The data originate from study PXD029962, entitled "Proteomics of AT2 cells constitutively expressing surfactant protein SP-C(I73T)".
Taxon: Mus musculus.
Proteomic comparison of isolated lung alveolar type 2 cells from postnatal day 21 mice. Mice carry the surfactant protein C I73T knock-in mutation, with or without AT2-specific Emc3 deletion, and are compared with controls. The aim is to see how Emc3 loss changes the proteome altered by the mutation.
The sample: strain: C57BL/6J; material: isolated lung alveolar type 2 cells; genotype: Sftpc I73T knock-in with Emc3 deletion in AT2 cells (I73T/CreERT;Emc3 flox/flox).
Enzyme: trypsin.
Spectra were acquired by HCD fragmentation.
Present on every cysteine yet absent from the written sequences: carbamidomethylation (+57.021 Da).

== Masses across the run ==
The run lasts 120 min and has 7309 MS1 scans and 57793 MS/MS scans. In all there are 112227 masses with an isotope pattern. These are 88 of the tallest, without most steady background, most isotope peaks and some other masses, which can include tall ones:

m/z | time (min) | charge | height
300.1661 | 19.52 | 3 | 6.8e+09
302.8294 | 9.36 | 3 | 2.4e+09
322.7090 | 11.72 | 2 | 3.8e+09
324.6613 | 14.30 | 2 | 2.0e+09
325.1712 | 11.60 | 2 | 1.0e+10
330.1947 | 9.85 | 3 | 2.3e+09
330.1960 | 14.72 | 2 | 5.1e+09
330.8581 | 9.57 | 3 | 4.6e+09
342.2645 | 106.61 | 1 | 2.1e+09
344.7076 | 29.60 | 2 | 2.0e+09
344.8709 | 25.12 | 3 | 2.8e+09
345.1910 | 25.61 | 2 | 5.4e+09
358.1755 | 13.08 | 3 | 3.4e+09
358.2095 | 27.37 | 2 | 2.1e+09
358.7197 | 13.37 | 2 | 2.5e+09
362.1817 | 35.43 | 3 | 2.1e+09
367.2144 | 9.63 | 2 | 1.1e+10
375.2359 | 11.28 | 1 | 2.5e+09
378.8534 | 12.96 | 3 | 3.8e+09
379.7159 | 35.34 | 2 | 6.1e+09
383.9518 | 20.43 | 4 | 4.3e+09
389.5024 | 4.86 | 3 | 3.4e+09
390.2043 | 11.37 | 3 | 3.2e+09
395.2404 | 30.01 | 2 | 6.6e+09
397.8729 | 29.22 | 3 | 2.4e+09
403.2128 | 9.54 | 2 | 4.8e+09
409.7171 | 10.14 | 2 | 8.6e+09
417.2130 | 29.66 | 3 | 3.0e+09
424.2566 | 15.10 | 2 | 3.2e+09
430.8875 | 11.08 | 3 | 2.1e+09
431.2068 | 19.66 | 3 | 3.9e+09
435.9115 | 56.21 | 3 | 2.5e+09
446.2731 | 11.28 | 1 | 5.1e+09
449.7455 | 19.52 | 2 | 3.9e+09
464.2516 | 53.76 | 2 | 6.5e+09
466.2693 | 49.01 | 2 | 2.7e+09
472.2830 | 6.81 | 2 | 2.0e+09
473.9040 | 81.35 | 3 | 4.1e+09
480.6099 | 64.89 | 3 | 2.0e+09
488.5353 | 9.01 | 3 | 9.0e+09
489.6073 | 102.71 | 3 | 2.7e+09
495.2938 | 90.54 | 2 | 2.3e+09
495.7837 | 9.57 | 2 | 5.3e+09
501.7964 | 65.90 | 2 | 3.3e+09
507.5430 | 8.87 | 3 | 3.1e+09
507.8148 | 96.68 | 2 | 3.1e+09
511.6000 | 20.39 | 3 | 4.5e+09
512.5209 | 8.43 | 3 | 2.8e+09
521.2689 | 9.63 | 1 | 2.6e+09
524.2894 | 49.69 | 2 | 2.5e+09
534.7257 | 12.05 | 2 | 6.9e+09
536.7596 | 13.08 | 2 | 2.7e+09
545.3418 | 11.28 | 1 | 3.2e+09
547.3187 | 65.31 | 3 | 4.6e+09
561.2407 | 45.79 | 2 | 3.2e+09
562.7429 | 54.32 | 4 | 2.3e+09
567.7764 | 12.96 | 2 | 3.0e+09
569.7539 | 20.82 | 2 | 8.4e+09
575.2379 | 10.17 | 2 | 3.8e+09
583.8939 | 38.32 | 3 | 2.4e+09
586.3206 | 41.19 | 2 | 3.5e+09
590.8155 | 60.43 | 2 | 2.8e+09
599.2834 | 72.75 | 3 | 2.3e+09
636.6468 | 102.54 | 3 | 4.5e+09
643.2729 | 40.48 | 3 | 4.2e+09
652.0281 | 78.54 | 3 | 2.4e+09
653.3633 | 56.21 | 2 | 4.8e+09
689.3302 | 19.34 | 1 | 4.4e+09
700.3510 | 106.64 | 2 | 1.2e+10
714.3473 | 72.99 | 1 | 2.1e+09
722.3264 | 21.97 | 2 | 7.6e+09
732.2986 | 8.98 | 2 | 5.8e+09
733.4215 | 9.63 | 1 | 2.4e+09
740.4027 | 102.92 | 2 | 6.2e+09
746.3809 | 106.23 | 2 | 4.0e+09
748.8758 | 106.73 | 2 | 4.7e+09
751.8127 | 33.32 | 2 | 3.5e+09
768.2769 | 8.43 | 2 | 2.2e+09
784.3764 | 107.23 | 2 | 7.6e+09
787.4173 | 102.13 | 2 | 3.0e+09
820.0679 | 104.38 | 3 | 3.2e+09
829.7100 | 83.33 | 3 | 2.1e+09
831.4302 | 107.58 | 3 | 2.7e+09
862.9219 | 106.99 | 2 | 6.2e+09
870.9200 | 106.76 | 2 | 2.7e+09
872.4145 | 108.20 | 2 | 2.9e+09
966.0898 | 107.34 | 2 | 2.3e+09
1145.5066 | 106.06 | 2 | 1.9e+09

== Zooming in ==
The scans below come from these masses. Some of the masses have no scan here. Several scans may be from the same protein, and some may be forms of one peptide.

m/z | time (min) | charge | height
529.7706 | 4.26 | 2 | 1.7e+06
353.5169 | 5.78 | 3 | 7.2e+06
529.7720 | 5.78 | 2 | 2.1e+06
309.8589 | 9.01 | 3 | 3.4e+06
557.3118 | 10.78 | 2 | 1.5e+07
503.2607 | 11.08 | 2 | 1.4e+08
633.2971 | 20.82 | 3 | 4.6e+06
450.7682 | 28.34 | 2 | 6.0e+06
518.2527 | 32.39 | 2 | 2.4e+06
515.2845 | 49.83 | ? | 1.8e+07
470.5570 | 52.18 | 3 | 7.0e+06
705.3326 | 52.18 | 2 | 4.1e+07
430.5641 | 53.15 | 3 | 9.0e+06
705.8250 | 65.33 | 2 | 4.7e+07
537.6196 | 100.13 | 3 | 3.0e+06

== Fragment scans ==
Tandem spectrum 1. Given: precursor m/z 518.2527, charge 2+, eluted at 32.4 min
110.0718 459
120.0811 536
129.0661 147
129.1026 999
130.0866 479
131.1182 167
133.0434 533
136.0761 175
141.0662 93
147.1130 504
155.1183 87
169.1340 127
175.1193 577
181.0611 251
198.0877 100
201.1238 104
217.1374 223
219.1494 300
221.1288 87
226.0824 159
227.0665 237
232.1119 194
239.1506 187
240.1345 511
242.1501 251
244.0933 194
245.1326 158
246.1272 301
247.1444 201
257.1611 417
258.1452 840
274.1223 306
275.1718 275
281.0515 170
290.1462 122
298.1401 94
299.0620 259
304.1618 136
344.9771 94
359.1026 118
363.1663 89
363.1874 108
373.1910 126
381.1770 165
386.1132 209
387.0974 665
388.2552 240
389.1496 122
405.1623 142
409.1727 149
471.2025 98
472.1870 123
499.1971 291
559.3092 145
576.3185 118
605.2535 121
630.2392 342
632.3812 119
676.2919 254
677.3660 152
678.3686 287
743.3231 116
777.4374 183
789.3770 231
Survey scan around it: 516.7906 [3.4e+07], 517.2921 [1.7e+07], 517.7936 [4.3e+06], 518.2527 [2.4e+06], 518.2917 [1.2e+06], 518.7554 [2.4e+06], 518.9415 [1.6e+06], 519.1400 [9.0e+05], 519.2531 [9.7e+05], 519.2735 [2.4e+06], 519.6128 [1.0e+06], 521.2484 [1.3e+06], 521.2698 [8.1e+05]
Peptide candidates:
1) QDCIMIQK: confident, 99%
From: Unconventional myosin-Va (Myo5c, E9Q1F5)
Fragment ions: y1-H2O 129.1026 | y1-NH3 130.0866 | imm. C(cam) 133.0434 | y1 147.1130 | b2-H2O 226.0824 | b2-NH3 227.0665 | b2 244.0933 | y2-H2O 257.1611 | y2-NH3 258.1452 | y2 275.1718 | internal MIQ 373.1910 | b3-H2O 386.1132 | b3-NH3 387.0974 | y3 388.2552 | internal DCI 389.1496 | internal CIM 405.1623 | b4-H2O 499.1971 | b5-H2O 630.2392 | y5 632.3812 | b6-H2O 743.3231

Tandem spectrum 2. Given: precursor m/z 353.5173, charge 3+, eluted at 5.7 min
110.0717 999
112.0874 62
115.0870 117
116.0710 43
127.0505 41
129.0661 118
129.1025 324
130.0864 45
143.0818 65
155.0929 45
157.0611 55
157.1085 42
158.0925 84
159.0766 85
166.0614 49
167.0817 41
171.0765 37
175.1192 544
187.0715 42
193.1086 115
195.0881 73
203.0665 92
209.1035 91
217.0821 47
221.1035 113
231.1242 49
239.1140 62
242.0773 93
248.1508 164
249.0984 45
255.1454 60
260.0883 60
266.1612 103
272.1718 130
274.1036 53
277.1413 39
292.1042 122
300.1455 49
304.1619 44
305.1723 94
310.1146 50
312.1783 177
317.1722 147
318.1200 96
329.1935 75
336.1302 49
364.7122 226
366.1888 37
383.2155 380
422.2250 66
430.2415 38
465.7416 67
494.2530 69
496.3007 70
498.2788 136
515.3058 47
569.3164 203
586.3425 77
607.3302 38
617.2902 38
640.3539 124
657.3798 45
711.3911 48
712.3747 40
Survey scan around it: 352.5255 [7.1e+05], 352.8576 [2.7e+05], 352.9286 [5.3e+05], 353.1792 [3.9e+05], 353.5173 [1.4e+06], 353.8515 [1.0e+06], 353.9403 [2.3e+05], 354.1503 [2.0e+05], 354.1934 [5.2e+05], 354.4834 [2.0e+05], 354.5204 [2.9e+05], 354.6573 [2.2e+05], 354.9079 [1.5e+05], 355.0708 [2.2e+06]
Peptide candidates:
1) AGSDAAASRPR: confident, 99%
From: Large ribosomal subunit protein eL6 (Rpl6, P47911)
Fragment ions: imm. R-NH3 112.0874 | b2 129.0661 | y1-H2O 157.1085 | y1-NH3 158.0925 | y1 175.1192 | internal GSD-H2O 242.0773 | y2-NH3 255.1454 | internal GSD 260.0883 | y2 272.1718 | internal SDA 274.1036 | y6++ 329.1935 | y7++ 364.7122 | y8++ 422.2250 | y9++ 465.7416 | y10++ 494.2530 | y4-NH3 498.2788 | y4 515.3058 | y5-NH3 569.3164 | y5 586.3425 | y6-NH3 640.3539 | y6 657.3798 | y7-NH3 711.3911

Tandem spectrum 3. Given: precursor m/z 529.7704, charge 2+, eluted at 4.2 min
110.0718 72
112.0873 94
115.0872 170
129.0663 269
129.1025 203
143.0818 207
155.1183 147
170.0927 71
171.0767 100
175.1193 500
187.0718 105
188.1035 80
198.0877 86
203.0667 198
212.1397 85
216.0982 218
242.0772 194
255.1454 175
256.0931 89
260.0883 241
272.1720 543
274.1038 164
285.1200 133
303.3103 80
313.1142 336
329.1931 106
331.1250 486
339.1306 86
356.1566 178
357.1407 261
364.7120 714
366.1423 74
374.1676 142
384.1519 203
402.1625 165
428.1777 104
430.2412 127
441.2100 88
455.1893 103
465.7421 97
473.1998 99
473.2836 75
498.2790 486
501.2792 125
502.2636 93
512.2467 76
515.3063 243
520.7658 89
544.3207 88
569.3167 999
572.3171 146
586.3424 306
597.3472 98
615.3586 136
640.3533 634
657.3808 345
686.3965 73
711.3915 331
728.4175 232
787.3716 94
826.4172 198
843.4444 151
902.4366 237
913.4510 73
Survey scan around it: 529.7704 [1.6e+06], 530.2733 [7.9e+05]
The same neutral mass as scan 2, at another charge. The peaks in common include scan 2's y1, y2, y4, y5, y6, y6++, y7++ and y9++.
Peptide candidates:
1) AGSDAAASRPR: confident, 99%
From: Large ribosomal subunit protein eL6 (Rpl6, P47911)
Fragment ions: imm. R-NH3 112.0873 | internal AA-CO 115.0872 | b2 129.0663 | internal AA 143.0818 | y1 175.1193 | internal DA 187.0718 | a3 188.1035 | b3-H2O 198.0877 | internal SD 203.0667 | b3 216.0982 | internal GSD-H2O 242.0772 | y2-NH3 255.1454 | internal SDA-H2O 256.0931 | internal GSD 260.0883 | y2 272.1720 | internal SDA 274.1038 | b4-H2O 313.1142 | y6++ 329.1931 | b4 331.1250 | y7++ 364.7120 | a5 374.1676 | b5-H2O 384.1519 | b5 402.1625 | b6-H2O 455.1893 | y9++ 465.7421 | b6 473.1998 | y4-NH3 498.2790 | y4 515.3063 | precursor-H2O++ 520.7658 | y5-NH3 569.3167 | y5 586.3424 | y6-NH3 640.3533 | y6 657.3808 | y7-NH3 711.3915 | y7 728.4175 | b9 787.3716 | y8-NH3 826.4172 | y8 843.4444 | y9-NH3 913.4510

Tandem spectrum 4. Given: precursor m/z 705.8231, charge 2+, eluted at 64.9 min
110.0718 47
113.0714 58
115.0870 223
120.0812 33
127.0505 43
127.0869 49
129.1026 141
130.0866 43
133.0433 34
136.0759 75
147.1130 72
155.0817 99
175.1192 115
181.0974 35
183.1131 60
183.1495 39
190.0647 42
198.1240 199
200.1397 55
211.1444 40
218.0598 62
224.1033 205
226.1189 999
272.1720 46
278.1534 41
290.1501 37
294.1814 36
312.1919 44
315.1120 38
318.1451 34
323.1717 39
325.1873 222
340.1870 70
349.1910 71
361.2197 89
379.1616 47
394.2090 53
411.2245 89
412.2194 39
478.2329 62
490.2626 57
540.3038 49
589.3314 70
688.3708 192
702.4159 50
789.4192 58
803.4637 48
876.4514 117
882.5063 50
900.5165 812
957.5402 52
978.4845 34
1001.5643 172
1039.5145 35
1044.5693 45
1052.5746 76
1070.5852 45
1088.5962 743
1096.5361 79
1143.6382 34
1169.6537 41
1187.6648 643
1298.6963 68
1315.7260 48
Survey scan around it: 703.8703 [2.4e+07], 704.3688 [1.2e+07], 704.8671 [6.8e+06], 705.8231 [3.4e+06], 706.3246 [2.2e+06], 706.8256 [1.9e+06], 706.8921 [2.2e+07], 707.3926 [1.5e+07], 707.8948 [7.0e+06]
Peptide candidates:
1) CGPGYSTPLEAMK: fairly confident, 90%
From: Methanethiol oxidase (Selenbp1, P17563)
Fragment ions: y1-H2O 129.1026 | y1-NH3 130.0866 | a1 133.0433 | imm. Y 136.0759 | y1 147.1130 | a2 190.0647 | b2 218.0598 | y2 278.1534 | b3 315.1120 | y3 349.1910 | y4 478.2329 | y6 688.3708 | y7 789.4192 | y8 876.4514 | y9 1039.5145 | y10 1096.5361

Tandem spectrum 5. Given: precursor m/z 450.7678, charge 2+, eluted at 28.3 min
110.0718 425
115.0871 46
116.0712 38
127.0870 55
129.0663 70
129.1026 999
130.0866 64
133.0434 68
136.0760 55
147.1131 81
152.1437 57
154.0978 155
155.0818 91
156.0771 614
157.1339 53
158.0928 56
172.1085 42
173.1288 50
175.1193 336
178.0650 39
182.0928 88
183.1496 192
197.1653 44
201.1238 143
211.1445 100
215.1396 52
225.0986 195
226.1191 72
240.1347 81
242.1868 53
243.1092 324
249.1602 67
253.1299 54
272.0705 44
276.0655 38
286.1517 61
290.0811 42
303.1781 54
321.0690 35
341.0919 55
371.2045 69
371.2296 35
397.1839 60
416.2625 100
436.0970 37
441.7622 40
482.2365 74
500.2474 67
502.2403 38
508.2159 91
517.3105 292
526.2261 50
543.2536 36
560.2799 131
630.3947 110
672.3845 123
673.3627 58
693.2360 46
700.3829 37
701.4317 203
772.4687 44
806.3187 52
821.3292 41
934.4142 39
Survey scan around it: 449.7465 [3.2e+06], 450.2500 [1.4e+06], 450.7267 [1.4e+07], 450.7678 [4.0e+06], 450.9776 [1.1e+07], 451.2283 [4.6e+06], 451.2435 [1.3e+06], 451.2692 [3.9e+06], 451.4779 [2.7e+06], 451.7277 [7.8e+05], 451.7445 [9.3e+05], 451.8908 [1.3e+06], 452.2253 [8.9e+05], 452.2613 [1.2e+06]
Peptide candidates:
1) QAALTIQR: confident, 99%
From: Unconventional myosin-Va (Myo5c, E9Q1F5)
Fragment ions: y1-NH3 158.0928 | a2 172.1085 | y1 175.1193 | b2-H2O 182.0928 | b3-H2O 253.1299 | y2-NH3 286.1517 | y2 303.1781 | y3 416.2625 | precursor-H2O++ 441.7622 | y4 517.3105 | y5 630.3947 | y6 701.4317 | y7 772.4687

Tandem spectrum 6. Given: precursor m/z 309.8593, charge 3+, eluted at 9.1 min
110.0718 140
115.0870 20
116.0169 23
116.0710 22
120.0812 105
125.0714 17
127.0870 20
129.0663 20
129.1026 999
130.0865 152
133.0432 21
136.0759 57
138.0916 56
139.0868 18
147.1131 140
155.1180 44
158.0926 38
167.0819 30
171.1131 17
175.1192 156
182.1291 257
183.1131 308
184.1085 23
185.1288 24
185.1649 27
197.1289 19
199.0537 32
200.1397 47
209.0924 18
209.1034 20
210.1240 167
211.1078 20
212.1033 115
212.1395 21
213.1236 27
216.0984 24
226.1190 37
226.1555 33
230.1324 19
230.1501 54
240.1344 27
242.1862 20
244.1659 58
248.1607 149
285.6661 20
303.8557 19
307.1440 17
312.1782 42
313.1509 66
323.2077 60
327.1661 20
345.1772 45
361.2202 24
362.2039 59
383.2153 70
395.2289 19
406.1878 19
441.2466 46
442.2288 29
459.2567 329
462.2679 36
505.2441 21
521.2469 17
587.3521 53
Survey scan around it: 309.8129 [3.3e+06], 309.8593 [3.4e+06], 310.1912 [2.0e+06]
Peptide candidates:
1) QVIKPNTK: confident, 99%
From: Unconventional myosin-Va (Myo5c, E9Q1F5)
Fragment ions: y2-NH3++ 116.0710 | y1-H2O 129.1026 | y1-NH3 130.0865 | y1 147.1131 | a2 200.1397 | b2-H2O 210.1240 | b2-NH3 211.1078 | b4-H2O++ 226.1555 | y4++ 230.1324 | y2-H2O 230.1501 | y2 248.1607 | y5-NH3++ 285.6661 | precursor-H2O+++ 303.8557 | internal PNT 313.1509 | b3-H2O 323.2077 | y3-NH3 345.1772 | y3 362.2039 | y4-H2O 441.2466 | y4-NH3 442.2288 | y4 459.2567 | y5 587.3521

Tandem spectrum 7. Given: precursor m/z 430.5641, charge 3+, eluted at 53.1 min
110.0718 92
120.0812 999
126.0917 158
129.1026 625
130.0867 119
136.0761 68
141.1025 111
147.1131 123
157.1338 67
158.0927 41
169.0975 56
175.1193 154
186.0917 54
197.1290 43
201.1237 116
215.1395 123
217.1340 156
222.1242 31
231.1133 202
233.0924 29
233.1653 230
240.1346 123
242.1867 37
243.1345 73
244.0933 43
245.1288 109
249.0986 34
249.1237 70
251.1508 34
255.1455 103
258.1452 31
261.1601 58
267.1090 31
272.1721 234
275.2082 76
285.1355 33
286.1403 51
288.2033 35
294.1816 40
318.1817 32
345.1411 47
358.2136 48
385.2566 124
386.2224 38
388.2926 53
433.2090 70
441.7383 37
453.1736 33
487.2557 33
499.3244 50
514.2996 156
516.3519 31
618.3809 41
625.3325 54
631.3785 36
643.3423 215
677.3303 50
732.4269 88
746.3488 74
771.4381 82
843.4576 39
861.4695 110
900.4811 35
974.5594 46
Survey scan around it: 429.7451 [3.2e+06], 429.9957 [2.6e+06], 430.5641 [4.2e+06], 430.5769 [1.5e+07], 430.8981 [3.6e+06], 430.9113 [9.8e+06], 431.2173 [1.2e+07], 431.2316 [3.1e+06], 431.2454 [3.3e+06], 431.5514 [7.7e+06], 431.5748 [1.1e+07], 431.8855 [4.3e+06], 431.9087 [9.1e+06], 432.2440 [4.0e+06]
Peptide candidates:
1) EFLEKEELPR: confident, 99%
From: Sorting nexin-1 (Snx1, Q9WV80)
Fragment ions: imm. F 120.0812 | y1-NH3 158.0927 | y1 175.1193 | a2 249.1237 | y2-NH3 255.1455 | y2 272.1721 | y3 385.2566 | y6++ 386.2224 | y7-H2O++ 441.7383 | y4 514.2996 | y5-H2O 625.3325 | y5 643.3423 | y6 771.4381 | y7 900.4811
Likely interfering peptide: APFLETDQLKK [z=3] - y1 147.1131 | b2 169.0975 | y2 275.2082 | y3 388.2926 | y4 516.3519 | y5 631.3785 | y6 732.4269 | y7 861.4695 | y8 974.5594

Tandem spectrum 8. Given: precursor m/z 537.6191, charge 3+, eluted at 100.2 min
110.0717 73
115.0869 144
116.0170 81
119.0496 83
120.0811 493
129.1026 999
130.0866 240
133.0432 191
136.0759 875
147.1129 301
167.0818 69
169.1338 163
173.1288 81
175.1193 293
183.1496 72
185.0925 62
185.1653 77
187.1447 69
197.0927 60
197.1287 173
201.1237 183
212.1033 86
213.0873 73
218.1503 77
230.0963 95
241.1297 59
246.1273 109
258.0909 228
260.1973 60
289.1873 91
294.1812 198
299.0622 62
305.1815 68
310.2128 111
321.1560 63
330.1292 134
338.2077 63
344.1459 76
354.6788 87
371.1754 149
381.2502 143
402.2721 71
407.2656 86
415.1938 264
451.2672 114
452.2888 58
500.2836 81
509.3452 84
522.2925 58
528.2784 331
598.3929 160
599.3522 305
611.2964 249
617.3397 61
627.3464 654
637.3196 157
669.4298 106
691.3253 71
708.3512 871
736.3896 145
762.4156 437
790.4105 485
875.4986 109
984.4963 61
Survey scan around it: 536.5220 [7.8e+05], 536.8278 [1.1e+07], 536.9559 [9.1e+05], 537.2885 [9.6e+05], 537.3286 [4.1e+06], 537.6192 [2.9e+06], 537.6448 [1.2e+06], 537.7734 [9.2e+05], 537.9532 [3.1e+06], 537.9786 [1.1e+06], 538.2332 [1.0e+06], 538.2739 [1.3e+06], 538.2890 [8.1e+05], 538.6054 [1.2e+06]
Peptide candidates:
1) REEIVYLPCIYR: confident, 99%
From: Methanethiol oxidase (Selenbp1, P17563) (or a close relative)
Fragment ions: imm. C(cam) 133.0432 | imm. Y 136.0759 | y1 175.1193 | y2-NH3 321.1560 | y5++ 354.6788 | internal LPC 371.1754 | b3 415.1938 | y3 451.2672 | a4 500.2836 | b4 528.2784 | a5 599.3522 | y4 611.2964 | b5 627.3464 | y5-NH3 691.3253 | y5 708.3512 | a6 762.4156 | b6 790.4105 | y7 984.4963

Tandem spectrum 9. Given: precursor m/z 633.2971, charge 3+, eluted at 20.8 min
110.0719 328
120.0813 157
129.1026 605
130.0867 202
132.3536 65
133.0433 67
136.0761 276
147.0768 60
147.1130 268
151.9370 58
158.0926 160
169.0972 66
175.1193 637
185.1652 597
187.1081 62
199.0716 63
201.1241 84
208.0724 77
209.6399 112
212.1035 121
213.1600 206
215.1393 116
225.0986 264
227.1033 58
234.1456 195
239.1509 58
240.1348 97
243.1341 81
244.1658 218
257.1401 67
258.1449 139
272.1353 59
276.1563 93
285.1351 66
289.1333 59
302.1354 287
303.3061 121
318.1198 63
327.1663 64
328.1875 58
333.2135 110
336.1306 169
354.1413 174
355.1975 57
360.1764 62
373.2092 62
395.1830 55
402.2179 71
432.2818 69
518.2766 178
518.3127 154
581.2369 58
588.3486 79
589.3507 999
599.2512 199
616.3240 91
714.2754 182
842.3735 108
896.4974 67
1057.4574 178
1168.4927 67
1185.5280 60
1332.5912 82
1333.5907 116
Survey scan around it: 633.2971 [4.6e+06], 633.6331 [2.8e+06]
Peptide candidates:
1) VLESHFQSQKDCYEK: confident, 99%
From: Unconventional myosin-Va (Myo5c, E9Q1F5)
Fragment ions: imm. H 110.0719 | imm. F 120.0813 | y1-H2O 129.1026 | y1-NH3 130.0867 | imm. C(cam) 133.0433 | imm. Y 136.0761 | y1 147.1130 | a2 185.1652 | b2 213.1600 | y2-H2O 258.1449 | y2 276.1563 | internal ESH-H2O 336.1306 | internal ESH 354.1413 | y4-H2O 581.2369 | y4 599.2512 | y5 714.2754 | y6 842.3735 | y8 1057.4574 | y9-NH3 1168.4927 | y9 1185.5280 | y10 1332.5912 | y10 M+1 1333.5907

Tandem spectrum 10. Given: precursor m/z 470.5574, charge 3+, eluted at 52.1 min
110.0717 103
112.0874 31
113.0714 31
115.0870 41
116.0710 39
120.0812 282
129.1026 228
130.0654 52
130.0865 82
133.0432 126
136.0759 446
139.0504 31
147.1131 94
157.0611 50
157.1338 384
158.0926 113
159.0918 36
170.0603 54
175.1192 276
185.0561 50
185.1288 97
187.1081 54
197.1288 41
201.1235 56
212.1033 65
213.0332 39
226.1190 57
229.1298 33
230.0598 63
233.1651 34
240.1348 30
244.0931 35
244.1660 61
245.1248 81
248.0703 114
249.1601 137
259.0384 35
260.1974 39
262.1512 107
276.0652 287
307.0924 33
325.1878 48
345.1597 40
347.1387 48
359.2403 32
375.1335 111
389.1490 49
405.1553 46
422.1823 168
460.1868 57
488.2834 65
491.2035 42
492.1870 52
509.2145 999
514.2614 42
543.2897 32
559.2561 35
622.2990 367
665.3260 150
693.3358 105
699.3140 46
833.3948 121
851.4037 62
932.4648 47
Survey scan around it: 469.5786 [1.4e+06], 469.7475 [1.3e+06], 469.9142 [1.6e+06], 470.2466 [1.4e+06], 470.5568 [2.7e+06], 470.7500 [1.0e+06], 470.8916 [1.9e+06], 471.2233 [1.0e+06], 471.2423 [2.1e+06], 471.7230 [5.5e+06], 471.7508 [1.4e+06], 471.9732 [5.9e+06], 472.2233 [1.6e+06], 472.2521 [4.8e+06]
Peptide candidates:
1) ALCDVGTAISCSR: confident, 99%
From: Vitamin K epoxide reductase complex subunit 1 (Vkorc1, Q9CRC0)
Fragment ions: imm. R-NH3 112.0874 | imm. C(cam) 133.0432 | a2 157.1338 | y1-NH3 158.0926 | y1 175.1192 | b2 185.1288 | internal IS 201.1235 | internal SC-H2O 230.0598 | y2-NH3 245.1248 | internal SC 248.0703 | y2 262.1512 | internal CD 276.0652 | b3 345.1597 | internal CDV 375.1335 | internal LCD 389.1490 | y3-NH3 405.1553 | y3 422.1823 | b4 460.1868 | y4-H2O 491.2035 | y4-NH3 492.1870 | y4 509.2145 | b5 559.2561 | y5 622.2990 | y6 693.3358 | b7-H2O 699.3140 | y8-H2O 833.3948 | y8 851.4037 | y9-H2O 932.4648

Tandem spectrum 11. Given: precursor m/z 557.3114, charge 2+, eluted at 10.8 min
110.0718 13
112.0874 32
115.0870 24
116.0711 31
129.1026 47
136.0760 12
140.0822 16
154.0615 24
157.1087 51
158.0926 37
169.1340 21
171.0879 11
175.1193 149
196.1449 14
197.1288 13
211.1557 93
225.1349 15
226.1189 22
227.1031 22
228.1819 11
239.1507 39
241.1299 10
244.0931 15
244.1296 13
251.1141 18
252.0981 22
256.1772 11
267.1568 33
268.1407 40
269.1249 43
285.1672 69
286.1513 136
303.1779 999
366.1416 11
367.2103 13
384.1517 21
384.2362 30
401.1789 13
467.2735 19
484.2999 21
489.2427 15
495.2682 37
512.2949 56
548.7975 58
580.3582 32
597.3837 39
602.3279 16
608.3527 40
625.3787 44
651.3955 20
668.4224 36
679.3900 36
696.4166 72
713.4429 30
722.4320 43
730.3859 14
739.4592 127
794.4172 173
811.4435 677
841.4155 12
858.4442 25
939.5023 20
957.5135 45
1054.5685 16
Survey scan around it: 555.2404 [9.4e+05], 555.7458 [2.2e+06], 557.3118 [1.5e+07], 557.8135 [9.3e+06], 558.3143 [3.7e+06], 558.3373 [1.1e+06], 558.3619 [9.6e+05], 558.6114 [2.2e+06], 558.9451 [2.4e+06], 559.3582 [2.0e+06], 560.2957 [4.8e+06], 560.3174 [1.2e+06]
Peptide candidates:
1) RVQQLADQR: confident, 99%
From: UDP-N-acetylhexosamine pyrophosphorylase-like protein 1 (Uap1l1, Q3TW96)
Fragment ions: imm. R-NH3 112.0874 | y1-H2O 157.1087 | y1-NH3 158.0926 | y1 175.1193 | a2 228.1819 | b2-NH3 239.1507 | internal DQ 244.0931 | b2 256.1772 | y2-H2O 285.1672 | y2-NH3 286.1513 | y2 303.1779 | b3-NH3 367.2103 | b3 384.2362 | y3-NH3 401.1789 | a4 484.2999 | y4 489.2427 | b4-NH3 495.2682 | b4 512.2949 | precursor-NH3++ 548.7975 | a5 597.3837 | y5 602.3279 | b5-NH3 608.3527 | b5 625.3787 | a6 668.4224 | b6-NH3 679.3900 | b6 696.4166 | y6 730.3859 | b7-NH3 794.4172 | b7 811.4435 | y7-NH3 841.4155 | y7 858.4442 | b8 939.5023 | y8 957.5135

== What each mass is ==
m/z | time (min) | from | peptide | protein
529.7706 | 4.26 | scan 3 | AGSDAAASRPR | Rpl6
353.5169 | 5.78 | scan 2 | AGSDAAASRPR | Rpl6
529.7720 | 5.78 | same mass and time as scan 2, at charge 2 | AGSDAAASRPR | Rpl6
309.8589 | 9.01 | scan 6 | QVIKPNTK | Myo5c
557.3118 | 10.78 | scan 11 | RVQQLADQR | Uap1l1
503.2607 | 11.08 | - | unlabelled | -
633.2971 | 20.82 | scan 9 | VLESHFQSQKDCYEK | Myo5c
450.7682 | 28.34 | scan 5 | QAALTIQR | Myo5c
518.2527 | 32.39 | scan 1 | QDCIMIQK | Myo5c
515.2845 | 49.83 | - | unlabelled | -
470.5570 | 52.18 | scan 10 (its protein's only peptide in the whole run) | ALCDVGTAISCSR | Vkorc1 (rests on one peptide)
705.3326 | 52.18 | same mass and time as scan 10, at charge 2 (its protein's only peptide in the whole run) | ALCDVGTAISCSR | Vkorc1 (rests on one peptide)
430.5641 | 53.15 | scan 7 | EFLEKEELPR | Snx1
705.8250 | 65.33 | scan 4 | CGPGYSTPLEAMK | Selenbp1
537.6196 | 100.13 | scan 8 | REEIVYLPCIYR | Selenbp1 (or a close relative)

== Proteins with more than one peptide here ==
- Scans 1, 5, 6 and 9: 4 peptides of Unconventional myosin-Va (Myo5c, E9Q1F5). These scans cover residues 611-618, 758-765, 781-788 and 1150-1164 of its 1742 residues.
- Scans 4 and 8: 2 peptides of Methanethiol oxidase (Selenbp1, P17563). These scans cover residues 8-20 and 23-34 of its 472 residues. 1 of the peptides could also come from a close relative.